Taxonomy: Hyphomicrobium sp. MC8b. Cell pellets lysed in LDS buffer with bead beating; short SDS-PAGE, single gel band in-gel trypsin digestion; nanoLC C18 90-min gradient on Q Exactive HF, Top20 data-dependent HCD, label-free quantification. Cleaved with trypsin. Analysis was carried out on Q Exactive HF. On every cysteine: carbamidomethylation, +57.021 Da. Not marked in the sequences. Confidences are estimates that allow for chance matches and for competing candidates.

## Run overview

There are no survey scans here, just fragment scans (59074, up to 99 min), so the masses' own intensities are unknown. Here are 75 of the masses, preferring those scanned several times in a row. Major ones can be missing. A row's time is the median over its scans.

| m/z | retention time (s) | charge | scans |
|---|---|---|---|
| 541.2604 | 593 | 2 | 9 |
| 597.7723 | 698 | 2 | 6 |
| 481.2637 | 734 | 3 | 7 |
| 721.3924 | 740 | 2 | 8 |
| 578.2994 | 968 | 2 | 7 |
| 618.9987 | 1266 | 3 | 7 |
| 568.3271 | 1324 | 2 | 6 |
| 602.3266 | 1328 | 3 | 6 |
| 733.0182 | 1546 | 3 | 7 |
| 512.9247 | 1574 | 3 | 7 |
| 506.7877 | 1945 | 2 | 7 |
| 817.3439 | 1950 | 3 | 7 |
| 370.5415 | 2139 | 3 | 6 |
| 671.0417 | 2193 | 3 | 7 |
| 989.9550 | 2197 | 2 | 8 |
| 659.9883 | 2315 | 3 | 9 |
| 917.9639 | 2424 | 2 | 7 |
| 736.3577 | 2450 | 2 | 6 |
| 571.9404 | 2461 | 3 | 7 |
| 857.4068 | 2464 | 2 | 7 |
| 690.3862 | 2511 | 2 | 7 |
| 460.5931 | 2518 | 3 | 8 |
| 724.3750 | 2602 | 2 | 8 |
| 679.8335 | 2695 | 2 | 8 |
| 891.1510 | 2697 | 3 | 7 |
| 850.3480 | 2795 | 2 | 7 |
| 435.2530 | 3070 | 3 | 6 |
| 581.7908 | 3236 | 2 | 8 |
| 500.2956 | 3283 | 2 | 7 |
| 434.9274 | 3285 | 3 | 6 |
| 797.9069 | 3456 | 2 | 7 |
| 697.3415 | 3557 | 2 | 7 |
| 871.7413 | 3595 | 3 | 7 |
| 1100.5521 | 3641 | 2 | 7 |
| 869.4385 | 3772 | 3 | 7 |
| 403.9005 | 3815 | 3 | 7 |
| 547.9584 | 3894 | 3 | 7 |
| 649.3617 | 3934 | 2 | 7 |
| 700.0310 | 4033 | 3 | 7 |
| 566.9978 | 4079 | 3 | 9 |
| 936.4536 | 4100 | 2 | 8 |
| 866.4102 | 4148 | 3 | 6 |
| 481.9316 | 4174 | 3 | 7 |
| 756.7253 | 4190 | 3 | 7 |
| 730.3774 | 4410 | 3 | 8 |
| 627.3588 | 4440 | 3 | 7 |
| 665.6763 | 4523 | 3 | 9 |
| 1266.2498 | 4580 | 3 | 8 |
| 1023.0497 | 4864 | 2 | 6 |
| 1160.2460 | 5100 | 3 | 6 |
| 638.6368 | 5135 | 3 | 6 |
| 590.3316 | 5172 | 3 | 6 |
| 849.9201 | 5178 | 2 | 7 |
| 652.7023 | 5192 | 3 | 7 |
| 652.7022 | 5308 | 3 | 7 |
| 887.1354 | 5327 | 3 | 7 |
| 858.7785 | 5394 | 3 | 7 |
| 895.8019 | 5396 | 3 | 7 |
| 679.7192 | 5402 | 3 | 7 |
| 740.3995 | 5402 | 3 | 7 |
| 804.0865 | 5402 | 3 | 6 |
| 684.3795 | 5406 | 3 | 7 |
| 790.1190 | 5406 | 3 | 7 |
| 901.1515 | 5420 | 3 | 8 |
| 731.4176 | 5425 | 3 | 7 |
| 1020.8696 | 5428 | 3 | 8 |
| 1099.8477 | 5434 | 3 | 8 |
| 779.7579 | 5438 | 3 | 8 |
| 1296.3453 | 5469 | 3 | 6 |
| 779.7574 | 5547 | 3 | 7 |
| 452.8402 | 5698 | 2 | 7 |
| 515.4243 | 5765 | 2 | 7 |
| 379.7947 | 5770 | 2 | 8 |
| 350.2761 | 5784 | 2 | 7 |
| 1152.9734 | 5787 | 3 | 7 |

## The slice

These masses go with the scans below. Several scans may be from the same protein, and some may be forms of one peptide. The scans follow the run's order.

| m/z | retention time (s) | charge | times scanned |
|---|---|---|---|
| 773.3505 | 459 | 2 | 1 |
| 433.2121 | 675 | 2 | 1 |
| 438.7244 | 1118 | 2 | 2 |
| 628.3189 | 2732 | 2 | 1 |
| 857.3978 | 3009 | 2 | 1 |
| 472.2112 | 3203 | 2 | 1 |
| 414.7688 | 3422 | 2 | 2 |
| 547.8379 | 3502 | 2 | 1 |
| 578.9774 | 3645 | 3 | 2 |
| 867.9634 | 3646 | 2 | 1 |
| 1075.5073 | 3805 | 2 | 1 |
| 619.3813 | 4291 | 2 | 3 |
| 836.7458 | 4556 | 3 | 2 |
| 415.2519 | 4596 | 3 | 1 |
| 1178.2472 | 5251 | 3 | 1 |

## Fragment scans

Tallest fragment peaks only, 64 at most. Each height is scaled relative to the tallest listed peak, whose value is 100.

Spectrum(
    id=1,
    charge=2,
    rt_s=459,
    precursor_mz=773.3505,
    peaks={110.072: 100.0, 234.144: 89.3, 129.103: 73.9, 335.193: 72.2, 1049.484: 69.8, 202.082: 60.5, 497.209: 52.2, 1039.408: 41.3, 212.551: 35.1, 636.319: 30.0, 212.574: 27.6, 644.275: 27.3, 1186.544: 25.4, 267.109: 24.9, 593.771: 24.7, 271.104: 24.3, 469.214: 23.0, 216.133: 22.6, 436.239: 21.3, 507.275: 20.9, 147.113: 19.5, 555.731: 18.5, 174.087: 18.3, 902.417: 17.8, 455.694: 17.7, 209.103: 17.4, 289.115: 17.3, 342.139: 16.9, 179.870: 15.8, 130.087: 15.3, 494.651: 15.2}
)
Peak annotations: {"y1": 147.113, "y2": 234.144, "y3": 335.193, "y4": 436.239, "y5": 507.275, "y6": 636.319, "y8": 902.417, "y9": 1049.484, "y10": 1186.544, "y10²⁺": 593.771, "b2": 202.082, "b3": 289.115, "b5": 497.209, "b6": 644.275, "b8²⁺": 455.694, "b9": 1039.408, "b10²⁺": 555.731, "y1-H2O": 129.103, "y1-NH3": 130.087, "y2-H2O": 216.133, "b3-H2O": 271.104, "b4-H2O": 342.139, "a2": 174.087, "a5": 469.214, "int(AH)": 209.103, "int(EH)": 267.109, "imm H": 110.072}
Best hit: NSSAHFEHEATTSK
Posterior probability: 0.99
Also possible: none in contention
From: Iron-regulated ABC transporter membrane component SufB (SAMN04488557_0942, A0A1I7N0G8, Hyphomicrobium facile)

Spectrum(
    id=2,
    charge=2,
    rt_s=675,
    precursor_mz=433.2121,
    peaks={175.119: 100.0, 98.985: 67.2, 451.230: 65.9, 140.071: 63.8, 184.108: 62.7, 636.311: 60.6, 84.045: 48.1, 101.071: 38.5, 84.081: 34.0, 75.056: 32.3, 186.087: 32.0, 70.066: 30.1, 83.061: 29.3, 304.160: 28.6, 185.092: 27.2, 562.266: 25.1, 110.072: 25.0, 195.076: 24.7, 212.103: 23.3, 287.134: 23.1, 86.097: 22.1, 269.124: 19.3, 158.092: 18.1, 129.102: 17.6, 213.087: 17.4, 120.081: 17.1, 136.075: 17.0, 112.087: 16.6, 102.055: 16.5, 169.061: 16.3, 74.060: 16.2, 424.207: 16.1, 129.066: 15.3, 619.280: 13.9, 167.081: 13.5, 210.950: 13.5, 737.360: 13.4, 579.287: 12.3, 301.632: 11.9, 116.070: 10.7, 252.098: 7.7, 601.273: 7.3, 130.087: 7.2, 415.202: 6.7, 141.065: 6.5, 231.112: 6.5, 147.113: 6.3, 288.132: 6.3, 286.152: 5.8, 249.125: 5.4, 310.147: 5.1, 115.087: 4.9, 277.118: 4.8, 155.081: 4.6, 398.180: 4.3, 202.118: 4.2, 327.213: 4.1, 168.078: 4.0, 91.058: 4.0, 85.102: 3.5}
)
Peak annotations: {"y1": 175.119, "y2": 304.160, "y3": 451.230, "y4": 579.287, "y5": 636.311, "y6": 737.360, "b3": 287.134, "b5": 562.266, "y1-NH3": 158.092, "y2-H2O": 286.152, "y5-NH3": 619.280, "y5-NH3²⁺": 310.147, "b2-H2O": 212.103, "b2-NH3": 213.087, "b3-H2O": 269.124, "a1": 101.071, "a2": 202.118, "precursor-H2O²⁺": 424.207, "int(GQ)": 186.087, "int(FE-CO)": 249.125, "int(FE)": 277.118, "imm T": 74.060, "imm E-H2O": 84.045, "imm E": 102.055, "imm R-NH3": 112.087, "imm F": 120.081}
Best hit: QTGQFER
Posterior probability: 0.99
Also possible: none in contention
From: Iron-regulated ABC transporter membrane component SufB (SAMN04488557_0942, A0A1I7N0G8, Hyphomicrobium facile)

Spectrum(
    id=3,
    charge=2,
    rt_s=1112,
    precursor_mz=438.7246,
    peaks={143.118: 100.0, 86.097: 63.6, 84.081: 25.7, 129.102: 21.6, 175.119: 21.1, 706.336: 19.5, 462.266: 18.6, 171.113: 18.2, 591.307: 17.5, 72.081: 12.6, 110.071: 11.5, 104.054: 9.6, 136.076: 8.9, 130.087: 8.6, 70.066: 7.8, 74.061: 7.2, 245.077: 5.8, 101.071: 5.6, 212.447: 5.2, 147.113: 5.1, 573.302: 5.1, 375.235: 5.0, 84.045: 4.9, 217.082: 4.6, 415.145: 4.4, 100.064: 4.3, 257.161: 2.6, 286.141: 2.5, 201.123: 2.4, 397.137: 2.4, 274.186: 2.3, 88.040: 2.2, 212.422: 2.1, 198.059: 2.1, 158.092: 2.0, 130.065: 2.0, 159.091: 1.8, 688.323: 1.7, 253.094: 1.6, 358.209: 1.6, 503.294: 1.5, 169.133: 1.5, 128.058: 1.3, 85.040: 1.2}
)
Peak annotations: {"y1": 175.119, "y2": 274.186, "y3": 375.235, "y4": 462.266, "y5": 591.307, "y6": 706.336, "b2": 171.113, "b3": 286.141, "y1-NH3": 158.092, "y2-NH3": 257.161, "y3-NH3": 358.209, "y5-H2O": 573.302, "y6-H2O": 688.323, "a2": 143.118, "int(TV)": 201.123, "int(ES)": 217.082, "int(DE)": 245.077, "imm V": 72.081, "imm T": 74.061, "imm E-H2O": 84.045, "imm L/I": 86.097, "imm D": 88.040}
Best hit: GLDESTVR
Posterior probability: 0.99
Also possible: none in contention
From: Iron-regulated ABC transporter membrane component SufB (SAMN04488557_0942, A0A1I7N0G8, Hyphomicrobium facile)

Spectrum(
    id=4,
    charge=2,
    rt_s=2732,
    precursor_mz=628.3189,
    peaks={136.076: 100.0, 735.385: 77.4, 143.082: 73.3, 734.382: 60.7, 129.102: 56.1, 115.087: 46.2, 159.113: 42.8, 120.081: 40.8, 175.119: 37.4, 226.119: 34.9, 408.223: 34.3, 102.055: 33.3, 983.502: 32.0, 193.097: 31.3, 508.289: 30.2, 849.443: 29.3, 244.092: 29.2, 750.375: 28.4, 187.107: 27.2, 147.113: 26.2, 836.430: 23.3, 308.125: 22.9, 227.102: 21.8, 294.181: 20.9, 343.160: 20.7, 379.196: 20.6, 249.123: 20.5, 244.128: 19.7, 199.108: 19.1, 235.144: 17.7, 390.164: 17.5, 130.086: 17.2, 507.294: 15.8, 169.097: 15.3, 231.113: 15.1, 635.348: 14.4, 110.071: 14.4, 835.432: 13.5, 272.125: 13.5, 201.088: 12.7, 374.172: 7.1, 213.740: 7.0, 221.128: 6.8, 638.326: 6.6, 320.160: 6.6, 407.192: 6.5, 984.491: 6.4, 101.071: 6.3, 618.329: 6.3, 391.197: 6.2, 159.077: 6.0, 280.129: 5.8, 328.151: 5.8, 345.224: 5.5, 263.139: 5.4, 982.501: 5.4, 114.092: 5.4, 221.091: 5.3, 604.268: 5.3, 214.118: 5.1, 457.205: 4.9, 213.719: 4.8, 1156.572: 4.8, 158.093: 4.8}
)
Peak annotations: {"y1": 147.113, "y2": 294.181, "y3": 408.223, "y4": 507.294, "y5": 635.348, "y6": 750.375, "y7": 849.443, "y10": 1156.572, "b2": 187.107, "b3": 244.128, "b4": 407.192, "y1-H2O": 129.102, "y1-NH3": 130.086, "y3-NH3": 391.197, "y5-NH3": 618.329, "b2-H2O": 169.097, "b3-H2O": 226.119, "a2": 159.113, "a4": 379.196, "int(SGY)": 308.125, "int(GYV)": 320.160, "int(VDQ)": 343.160, "int(DQVN)": 457.205, "imm Q": 101.071, "imm F": 120.081, "imm Y": 136.076}
Best hit: VSGYVDQVNFK
Posterior probability: 0.99
Also possible: none in contention
From: RND family efflux transporter, MFP subunit (SAMN04488557_1867, A0A1I7NEW4, Hyphomicrobium facile)

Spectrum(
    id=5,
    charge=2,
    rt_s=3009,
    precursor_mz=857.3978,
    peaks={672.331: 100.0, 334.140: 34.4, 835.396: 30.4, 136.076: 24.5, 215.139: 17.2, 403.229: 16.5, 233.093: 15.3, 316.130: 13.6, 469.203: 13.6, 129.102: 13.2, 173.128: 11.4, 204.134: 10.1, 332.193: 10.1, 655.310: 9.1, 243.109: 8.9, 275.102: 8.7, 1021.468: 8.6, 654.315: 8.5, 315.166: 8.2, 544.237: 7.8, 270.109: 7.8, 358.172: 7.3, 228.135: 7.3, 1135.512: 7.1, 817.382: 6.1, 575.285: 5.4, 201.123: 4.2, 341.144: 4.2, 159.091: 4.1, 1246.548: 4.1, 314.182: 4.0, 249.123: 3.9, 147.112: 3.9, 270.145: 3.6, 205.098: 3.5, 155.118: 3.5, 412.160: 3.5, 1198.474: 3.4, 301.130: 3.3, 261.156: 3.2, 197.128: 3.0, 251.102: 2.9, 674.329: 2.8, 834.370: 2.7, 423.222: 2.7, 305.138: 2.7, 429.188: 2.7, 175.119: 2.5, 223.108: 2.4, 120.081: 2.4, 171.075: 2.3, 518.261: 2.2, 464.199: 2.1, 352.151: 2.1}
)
Peak annotations: {"y1": 147.112, "y2": 204.134, "y3": 332.193, "y4": 403.229, "y5": 518.261, "y6": 575.285, "y7": 672.331, "y8": 835.396, "y9": 1021.468, "y10": 1135.512, "b2": 251.102, "b3": 352.151, "y1-H2O": 129.102, "y3-H2O": 314.182, "y3-NH3": 315.166, "y7-H2O": 654.315, "y7-NH3": 655.310, "y8-H2O": 817.382, "y11-NH3": 1246.548, "b2-H2O": 233.093, "b3-H2O": 334.140, "a2": 223.108, "int(TV-CO)": 173.128, "int(TV)": 201.123, "int(VQ)": 228.135, "int(QN)": 243.109, "int(PGD)": 270.109, "int(NW)": 301.130, "int(PGDA)": 341.144, "int(QNW)": 429.188, "int(PGDAQ)": 469.203, "imm Y": 136.076, "imm W": 159.091}
Best hit: YSTVQNWYPGDAQGK
Posterior probability: 0.99
Also possible: none in contention
From: Iron-regulated ABC transporter membrane component SufB (SAMN04488557_0942, A0A1I7N0G8, Hyphomicrobium facile)

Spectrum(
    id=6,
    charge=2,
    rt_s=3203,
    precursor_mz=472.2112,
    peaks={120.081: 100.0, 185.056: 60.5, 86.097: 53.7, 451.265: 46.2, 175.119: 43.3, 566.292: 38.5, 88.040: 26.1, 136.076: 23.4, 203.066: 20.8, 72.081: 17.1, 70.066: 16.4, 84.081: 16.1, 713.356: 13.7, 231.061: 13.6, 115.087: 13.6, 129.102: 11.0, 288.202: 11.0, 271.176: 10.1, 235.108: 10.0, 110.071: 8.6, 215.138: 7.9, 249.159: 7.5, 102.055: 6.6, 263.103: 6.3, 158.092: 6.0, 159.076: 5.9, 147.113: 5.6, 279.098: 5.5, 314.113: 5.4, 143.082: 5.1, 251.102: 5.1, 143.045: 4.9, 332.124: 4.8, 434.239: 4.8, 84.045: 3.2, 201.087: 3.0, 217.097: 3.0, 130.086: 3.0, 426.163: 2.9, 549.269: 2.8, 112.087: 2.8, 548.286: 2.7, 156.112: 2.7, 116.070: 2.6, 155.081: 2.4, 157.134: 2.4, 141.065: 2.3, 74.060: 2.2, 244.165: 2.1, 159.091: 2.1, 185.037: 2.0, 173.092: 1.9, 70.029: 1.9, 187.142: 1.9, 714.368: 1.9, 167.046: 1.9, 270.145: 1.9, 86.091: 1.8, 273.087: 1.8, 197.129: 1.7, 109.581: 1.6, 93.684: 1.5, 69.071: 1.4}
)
Peak annotations: {"y1": 175.119, "y2": 288.202, "y3": 451.265, "y4": 566.292, "y5": 713.356, "b2": 231.061, "y1-NH3": 158.092, "y2-NH3": 271.176, "y3-NH3": 434.239, "y4-H2O": 548.286, "y4-NH3": 549.269, "a1": 88.040, "a2": 203.066, "int(DF-CO)": 235.108, "int(DY-CO)": 251.102, "int(DF)": 263.103, "int(DY)": 279.098, "int(FDY)": 426.163, "imm L/I": 86.097, "imm R-NH3": 112.087, "imm F": 120.081, "imm Y": 136.076}
Best hit: DDFDYIR
Posterior probability: 0.99
Also possible: none in contention

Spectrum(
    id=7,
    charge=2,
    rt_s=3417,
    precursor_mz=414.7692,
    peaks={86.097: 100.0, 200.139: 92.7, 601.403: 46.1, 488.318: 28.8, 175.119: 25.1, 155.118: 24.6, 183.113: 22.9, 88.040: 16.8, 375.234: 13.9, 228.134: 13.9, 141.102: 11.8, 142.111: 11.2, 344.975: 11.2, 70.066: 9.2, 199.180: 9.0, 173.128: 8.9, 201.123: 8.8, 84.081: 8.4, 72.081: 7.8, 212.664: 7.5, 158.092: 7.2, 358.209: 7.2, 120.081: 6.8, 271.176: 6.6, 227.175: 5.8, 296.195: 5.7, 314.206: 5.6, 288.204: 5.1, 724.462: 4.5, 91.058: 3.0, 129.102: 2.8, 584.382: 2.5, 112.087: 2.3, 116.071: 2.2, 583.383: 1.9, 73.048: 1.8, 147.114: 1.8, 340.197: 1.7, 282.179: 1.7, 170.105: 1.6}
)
Peak annotations: {"y1": 175.119, "y2": 288.204, "y3": 375.234, "y4": 488.318, "y5": 601.403, "b2": 228.134, "y1-NH3": 158.092, "y2-NH3": 271.176, "y3-NH3": 358.209, "y5-NH3": 584.382, "a2": 200.139, "int(LS-CO)": 173.128, "int(LS-H2O)": 183.113, "int(IL-CO)": 199.180, "int(LS)": 201.123, "int(IL)": 227.175, "int(LLS-H2O)": 296.195, "int(LLS)": 314.206, "imm L/I": 86.097, "imm R-NH3": 112.087}
Best hit: NILLSIR
Posterior probability: 0.90
Also possible: none in contention
From: Probable potassium transport system protein Kup (kup, A0A1I7MWU7, Hyphomicrobium facile)

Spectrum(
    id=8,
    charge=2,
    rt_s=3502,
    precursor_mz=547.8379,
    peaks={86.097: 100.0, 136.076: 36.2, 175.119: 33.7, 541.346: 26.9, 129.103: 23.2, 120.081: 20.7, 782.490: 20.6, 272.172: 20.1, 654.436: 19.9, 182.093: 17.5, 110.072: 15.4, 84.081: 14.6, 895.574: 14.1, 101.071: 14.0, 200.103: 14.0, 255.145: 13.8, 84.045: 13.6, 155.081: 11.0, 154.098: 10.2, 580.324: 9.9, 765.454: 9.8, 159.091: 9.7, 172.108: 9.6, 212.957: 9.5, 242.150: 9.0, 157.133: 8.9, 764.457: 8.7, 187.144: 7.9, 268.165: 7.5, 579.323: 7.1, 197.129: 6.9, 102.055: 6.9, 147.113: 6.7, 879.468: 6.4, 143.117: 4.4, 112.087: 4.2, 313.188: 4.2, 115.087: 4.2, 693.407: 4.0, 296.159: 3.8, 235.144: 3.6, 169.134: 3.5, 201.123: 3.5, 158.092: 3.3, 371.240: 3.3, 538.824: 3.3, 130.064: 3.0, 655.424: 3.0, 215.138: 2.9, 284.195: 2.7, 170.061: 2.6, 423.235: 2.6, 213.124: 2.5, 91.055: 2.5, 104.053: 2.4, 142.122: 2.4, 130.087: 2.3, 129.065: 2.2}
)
Peak annotations: {"y1": 175.119, "y2": 272.172, "y3": 371.240, "y5": 541.346, "y6": 654.436, "y7": 782.490, "y8": 895.574, "b2": 200.103, "b3": 313.188, "y1-NH3": 158.092, "y2-NH3": 255.145, "b2-H2O": 182.093, "b3-NH3": 296.159, "b4-H2O": 423.235, "a1": 101.071, "a2": 172.108, "int(VP-CO)": 169.134, "int(VP)": 197.129, "int(IQ)": 242.150, "int(LGL)": 284.195, "imm Q-NH3": 84.045, "imm L/I": 86.097, "imm R-NH3": 112.087}
Best hit: QAIQLGLVPR
Posterior probability: 0.99
Also possible: none in contention
From: Probable potassium transport system protein Kup (kup, A0A1I7MWU7, Hyphomicrobium facile)

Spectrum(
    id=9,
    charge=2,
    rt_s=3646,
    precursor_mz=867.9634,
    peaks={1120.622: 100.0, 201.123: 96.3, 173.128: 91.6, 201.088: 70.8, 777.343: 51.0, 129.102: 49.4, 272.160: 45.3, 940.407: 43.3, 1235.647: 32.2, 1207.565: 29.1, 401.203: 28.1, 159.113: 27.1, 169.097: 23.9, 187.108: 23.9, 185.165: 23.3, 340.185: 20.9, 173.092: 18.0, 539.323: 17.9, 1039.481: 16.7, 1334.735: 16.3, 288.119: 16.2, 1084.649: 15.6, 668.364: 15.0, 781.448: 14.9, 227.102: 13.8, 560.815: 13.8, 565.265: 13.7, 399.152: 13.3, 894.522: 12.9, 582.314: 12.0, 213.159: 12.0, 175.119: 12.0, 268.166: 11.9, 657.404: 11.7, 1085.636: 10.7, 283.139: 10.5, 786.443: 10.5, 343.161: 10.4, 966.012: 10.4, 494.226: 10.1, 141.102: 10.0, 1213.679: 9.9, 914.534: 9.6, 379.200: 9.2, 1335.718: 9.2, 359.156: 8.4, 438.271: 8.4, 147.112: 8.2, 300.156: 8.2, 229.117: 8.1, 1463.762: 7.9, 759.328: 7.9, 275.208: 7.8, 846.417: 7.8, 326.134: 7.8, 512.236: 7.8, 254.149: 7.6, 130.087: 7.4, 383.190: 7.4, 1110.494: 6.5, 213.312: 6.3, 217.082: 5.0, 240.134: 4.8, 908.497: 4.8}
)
Peak annotations: {"y1": 147.112, "y2": 275.208, "y3": 438.271, "y4": 539.323, "y5": 668.364, "y6": 781.448, "y7": 894.522, "y9": 1120.622, "y9²⁺": 560.815, "y10": 1235.647, "y12": 1463.762, "b2": 201.123, "b3": 272.160, "b4": 401.203, "y1-H2O": 129.102, "y1-NH3": 130.087, "b3-H2O": 254.149, "b4-H2O": 383.190, "a2": 173.128, "int(AE-CO)": 173.092, "int(AE)": 201.088, "int(PE)": 227.102, "int(EV)": 229.117, "int(AEV)": 300.156, "int(PEL)": 340.185, "int(PELLE)": 582.314}
Best hit: SLAEVDPELLETYKK
Posterior probability: 0.99
Also possible: none in contention
From: Iron-regulated ABC transporter membrane component SufB (SAMN04488557_0942, A0A1I7N0G8, Hyphomicrobium facile)

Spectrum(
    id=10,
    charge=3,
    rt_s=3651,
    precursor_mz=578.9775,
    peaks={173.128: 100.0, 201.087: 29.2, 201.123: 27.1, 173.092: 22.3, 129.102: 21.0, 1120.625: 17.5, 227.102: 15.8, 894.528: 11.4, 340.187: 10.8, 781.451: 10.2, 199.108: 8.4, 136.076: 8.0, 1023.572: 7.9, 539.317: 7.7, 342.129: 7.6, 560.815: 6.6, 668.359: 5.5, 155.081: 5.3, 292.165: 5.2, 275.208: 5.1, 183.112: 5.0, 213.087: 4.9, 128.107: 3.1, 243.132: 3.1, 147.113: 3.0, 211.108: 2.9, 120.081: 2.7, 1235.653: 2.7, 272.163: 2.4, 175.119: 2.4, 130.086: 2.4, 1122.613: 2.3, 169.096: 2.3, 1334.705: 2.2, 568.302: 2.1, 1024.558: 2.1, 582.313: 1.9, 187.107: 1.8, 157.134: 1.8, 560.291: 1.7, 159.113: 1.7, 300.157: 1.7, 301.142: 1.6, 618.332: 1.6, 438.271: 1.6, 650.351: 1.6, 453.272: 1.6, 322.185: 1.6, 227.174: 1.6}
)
The same neutral mass as scan 9, at another charge and at about the same time. The peaks in common include that scan's y3, y4, y5, y6, y7, y9, y9²⁺ and y10.
Peak annotations: {"y1": 147.113, "y2": 275.208, "y3": 438.271, "y4": 539.317, "y5": 668.359, "y6": 781.451, "y7": 894.528, "y8": 1023.572, "y9": 1120.625, "y9²⁺": 560.815, "y10": 1235.653, "y10²⁺": 618.332, "b2": 201.123, "b3": 272.163, "y1-H2O": 129.102, "y1-NH3": 130.086, "y5-H2O": 650.351, "b2-H2O": 183.112, "a2": 173.128, "int(AE-CO)": 173.092, "int(PE-CO)": 199.108, "int(AE)": 201.087, "int(DP)": 213.087, "int(PE)": 227.102, "int(LL)": 227.174, "int(EL)": 243.132, "int(YK)": 292.165, "int(AEV)": 300.157, "int(PEL)": 340.187, "int(DPE)": 342.129, "int(PELL)": 453.272, "int(PELLE)": 582.313, "imm Y": 136.076}
Best hit: SLAEVDPELLETYKK
Posterior probability: 0.99
Also possible: none in contention
From: Iron-regulated ABC transporter membrane component SufB (SAMN04488557_0942, A0A1I7N0G8, Hyphomicrobium facile)

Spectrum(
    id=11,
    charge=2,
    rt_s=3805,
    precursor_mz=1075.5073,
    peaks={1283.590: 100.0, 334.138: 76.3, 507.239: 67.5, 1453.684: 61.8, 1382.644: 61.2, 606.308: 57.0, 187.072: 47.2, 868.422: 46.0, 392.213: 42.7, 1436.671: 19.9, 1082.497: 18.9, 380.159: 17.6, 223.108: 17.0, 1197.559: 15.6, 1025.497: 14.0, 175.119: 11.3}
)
Peak annotations: {"y4": 392.213, "y5": 507.239, "y6": 606.308, "y9": 1025.497, "y10": 1082.497, "y12": 1283.590, "y13": 1382.644, "y14": 1453.684, "b2": 187.072, "b3": 334.138, "y14-NH3": 1436.671}
Best hit: GEFYSIAVSNGYQQVDSGTK
Posterior probability: 0.99
Also possible: none in contention
From: Iron-regulated ABC transporter membrane component SufB (SAMN04488557_0942, A0A1I7N0G8, Hyphomicrobium facile)

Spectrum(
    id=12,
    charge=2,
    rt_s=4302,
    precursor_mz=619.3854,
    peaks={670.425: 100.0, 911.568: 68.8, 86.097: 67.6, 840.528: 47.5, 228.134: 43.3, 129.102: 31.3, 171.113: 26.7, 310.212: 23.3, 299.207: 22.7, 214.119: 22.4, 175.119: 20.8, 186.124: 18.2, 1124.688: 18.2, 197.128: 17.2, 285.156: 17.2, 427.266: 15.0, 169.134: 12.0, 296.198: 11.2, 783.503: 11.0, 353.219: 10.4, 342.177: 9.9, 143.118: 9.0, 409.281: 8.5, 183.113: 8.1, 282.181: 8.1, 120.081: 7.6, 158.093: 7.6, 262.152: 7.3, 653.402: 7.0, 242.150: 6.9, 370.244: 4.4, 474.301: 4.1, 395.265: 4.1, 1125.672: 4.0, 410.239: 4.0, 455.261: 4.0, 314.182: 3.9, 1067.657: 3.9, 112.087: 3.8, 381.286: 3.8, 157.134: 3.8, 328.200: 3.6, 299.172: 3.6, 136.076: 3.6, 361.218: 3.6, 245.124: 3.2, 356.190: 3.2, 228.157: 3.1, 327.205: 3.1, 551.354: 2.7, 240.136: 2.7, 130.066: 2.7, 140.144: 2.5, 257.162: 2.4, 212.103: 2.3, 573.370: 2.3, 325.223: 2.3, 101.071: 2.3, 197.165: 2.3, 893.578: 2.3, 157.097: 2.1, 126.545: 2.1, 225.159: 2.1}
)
Peak annotations: {"y1": 175.119, "y2": 262.152, "y3": 361.218, "y4": 474.301, "y5": 573.370, "y6": 670.425, "y7": 783.503, "y8": 840.528, "y9": 911.568, "y11": 1067.657, "y12": 1124.688, "b2": 171.113, "b3": 228.134, "b4": 327.205, "b6": 455.261, "y1-NH3": 158.093, "y2-NH3": 245.124, "y6-NH3": 653.402, "a2": 143.118, "a4": 299.207, "a6": 427.266, "int(GV-CO)": 129.102, "int(GV)": 157.097, "int(PV-CO)": 169.134, "int(PV)": 197.128, "int(GGV)": 214.119, "int(AGI)": 242.150, "int(GGVA)": 285.156, "int(IPV)": 310.212, "int(PVLV)": 409.281, "imm L/I": 86.097, "imm R-NH3": 112.087}
Best hit: IGGVAGIPVLVSR
Posterior probability: 0.99
Also possible: none in contention
From: Aminomethyltransferase (SAMN04488557_1894, A0A1I7NF09, Hyphomicrobium facile)

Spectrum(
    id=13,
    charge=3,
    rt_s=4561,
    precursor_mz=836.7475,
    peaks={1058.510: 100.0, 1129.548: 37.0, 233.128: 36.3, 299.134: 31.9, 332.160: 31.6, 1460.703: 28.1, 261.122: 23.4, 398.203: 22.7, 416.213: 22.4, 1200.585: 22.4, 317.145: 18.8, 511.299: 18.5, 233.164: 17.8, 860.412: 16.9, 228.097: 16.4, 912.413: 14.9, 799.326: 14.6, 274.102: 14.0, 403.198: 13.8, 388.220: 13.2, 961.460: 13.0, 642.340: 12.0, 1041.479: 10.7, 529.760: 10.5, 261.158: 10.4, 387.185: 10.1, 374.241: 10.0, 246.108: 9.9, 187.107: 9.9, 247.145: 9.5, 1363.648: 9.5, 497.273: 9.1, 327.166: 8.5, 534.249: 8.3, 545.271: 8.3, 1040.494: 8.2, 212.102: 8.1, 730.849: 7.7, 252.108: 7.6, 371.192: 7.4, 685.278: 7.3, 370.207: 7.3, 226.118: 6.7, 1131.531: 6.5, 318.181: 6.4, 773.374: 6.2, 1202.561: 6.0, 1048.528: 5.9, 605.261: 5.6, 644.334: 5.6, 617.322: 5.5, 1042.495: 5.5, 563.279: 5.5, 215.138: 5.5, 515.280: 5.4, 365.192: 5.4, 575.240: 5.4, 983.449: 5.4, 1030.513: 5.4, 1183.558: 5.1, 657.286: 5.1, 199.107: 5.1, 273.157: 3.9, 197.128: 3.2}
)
Peak annotations: {"y3": 374.241, "y4": 511.299, "y5": 642.340, "y6": 773.374, "y7": 860.412, "y8": 961.460, "y9": 1058.510, "y9²⁺": 529.760, "y10": 1129.548, "y11": 1200.585, "y12": 1363.648, "y13": 1460.703, "y13²⁺": 730.849, "b2": 187.107, "b5": 416.213, "b6": 515.280, "b11": 1048.528, "y9-H2O": 1040.494, "y9-NH3": 1041.479, "y11-NH3": 1183.558, "b3-H2O": 226.118, "b4-H2O": 327.166, "b5-H2O": 398.203, "b6-H2O": 497.273, "b7-H2O": 644.334, "b11-H2O": 1030.513, "a5": 388.220, "int(LT-H2O)": 197.128, "int(PT)": 199.107, "int(LT)": 215.138, "int(SGT-H2O)": 228.097, "int(PY-CO)": 233.128, "int(FL-CO)": 233.164, "int(SGT)": 246.108, "int(VF)": 247.145, "int(HN)": 252.108, "int(PY)": 261.122, "int(FL)": 261.158, "int(TGD)": 274.102, "int(SGTA)": 317.145, "int(AVF)": 318.181, "int(PYA)": 332.160, "int(HNL)": 365.192, "int(LTGD)": 387.185, "int(PYAA)": 403.198, "int(PTSMMH)": 685.278}
Best hit: VSGTAVFLTGDPYAAPTSMMHNLK
Posterior probability: 0.99
Also possible: none in contention
From: Probable potassium transport system protein Kup (kup, A0A1I7MWU7, Hyphomicrobium facile)

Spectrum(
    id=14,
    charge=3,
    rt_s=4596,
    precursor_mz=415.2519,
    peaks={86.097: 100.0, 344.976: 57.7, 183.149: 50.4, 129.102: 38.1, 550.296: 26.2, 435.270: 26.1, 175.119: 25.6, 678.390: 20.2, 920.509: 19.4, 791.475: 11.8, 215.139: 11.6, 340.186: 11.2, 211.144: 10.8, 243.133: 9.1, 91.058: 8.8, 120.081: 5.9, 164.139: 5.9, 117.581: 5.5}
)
Peak annotations: {"y1": 175.119, "y3": 435.270, "y4": 550.296, "y5": 678.390, "y6": 791.475, "y7": 920.509, "b2": 211.144, "a2": 183.149, "int(LE-CO)": 215.139, "int(LE)": 243.133, "int(PLE)": 340.186, "imm L/I": 86.097, "imm F": 120.081}
Best hit: LPLEIKDLFR
Posterior probability: 0.99
Also possible: none in contention
From: DNA repair photolyase (SAMN04488557_2853, A0A1I7NQK3, Hyphomicrobium facile)

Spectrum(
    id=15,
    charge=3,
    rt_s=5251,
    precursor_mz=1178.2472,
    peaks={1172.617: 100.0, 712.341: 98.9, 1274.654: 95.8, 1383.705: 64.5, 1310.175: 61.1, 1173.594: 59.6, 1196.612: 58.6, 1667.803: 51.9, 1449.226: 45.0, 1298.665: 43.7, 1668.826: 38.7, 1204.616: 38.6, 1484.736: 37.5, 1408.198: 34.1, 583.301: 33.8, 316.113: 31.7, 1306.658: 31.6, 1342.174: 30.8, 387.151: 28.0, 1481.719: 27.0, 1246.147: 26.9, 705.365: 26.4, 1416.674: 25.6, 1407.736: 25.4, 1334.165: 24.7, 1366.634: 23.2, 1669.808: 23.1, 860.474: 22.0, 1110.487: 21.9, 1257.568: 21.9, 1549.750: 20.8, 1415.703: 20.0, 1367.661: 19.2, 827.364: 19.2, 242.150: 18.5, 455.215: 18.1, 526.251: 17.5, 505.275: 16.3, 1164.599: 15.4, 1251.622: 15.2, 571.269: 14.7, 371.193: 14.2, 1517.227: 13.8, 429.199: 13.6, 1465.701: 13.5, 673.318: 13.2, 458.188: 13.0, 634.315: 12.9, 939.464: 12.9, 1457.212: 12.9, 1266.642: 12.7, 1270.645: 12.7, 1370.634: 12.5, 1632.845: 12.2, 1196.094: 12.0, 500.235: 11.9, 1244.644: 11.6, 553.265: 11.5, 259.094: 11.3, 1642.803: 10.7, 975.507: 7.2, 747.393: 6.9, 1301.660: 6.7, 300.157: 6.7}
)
Peak annotations: nothing assigned
Best hit: no confident match

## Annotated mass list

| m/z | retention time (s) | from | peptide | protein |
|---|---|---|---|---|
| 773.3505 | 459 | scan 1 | NSSAHFEHEATTSK | Iron-regulated ABC transporter membrane component SufB (A0A1I7N0G8) |
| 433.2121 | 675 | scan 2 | QTGQFER | Iron-regulated ABC transporter membrane component SufB (A0A1I7N0G8) |
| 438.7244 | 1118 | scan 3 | GLDESTVR | Iron-regulated ABC transporter membrane component SufB (A0A1I7N0G8) |
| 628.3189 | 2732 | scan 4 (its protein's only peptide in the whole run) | VSGYVDQVNFK | RND family efflux transporter, MFP subunit (A0A1I7NEW4) (rests on one peptide) |
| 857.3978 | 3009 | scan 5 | YSTVQNWYPGDAQGK | Iron-regulated ABC transporter membrane component SufB (A0A1I7N0G8) |
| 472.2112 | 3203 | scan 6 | DDFDYIR | - |
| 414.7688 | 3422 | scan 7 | NILLSIR | kup |
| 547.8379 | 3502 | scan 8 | QAIQLGLVPR | kup |
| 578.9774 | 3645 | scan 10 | SLAEVDPELLETYKK | Iron-regulated ABC transporter membrane component SufB (A0A1I7N0G8) |
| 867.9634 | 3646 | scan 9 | SLAEVDPELLETYKK | Iron-regulated ABC transporter membrane component SufB (A0A1I7N0G8) |
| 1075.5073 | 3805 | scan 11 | GEFYSIAVSNGYQQVDSGTK | Iron-regulated ABC transporter membrane component SufB (A0A1I7N0G8) |
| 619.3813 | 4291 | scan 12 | IGGVAGIPVLVSR | Aminomethyltransferase (A0A1I7NF09) |
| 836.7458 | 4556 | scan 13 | VSGTAVFLTGDPYAAPTSMMHNLK | kup |
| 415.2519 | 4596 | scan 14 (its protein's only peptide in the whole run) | LPLEIKDLFR | DNA repair photolyase (A0A1I7NQK3) (rests on one peptide) |
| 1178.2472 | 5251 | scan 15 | unassigned | - |

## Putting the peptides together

- Scans 1, 2, 3, 5, 9, 10 and 11: 6 peptides of Iron-regulated ABC transporter membrane component SufB (SAMN04488557_0942, A0A1I7N0G8, Hyphomicrobium facile). These scans cover residues 35-42, 100-114, 224-230, 274-288, 335-354 and 420-433 of its 489 residues.
- Scans 7, 8 and 13: 3 peptides of Probable potassium transport system protein Kup (kup, A0A1I7MWU7, Hyphomicrobium facile). These scans cover residues 330-339, 489-512 and 521-527 of its 638 residues.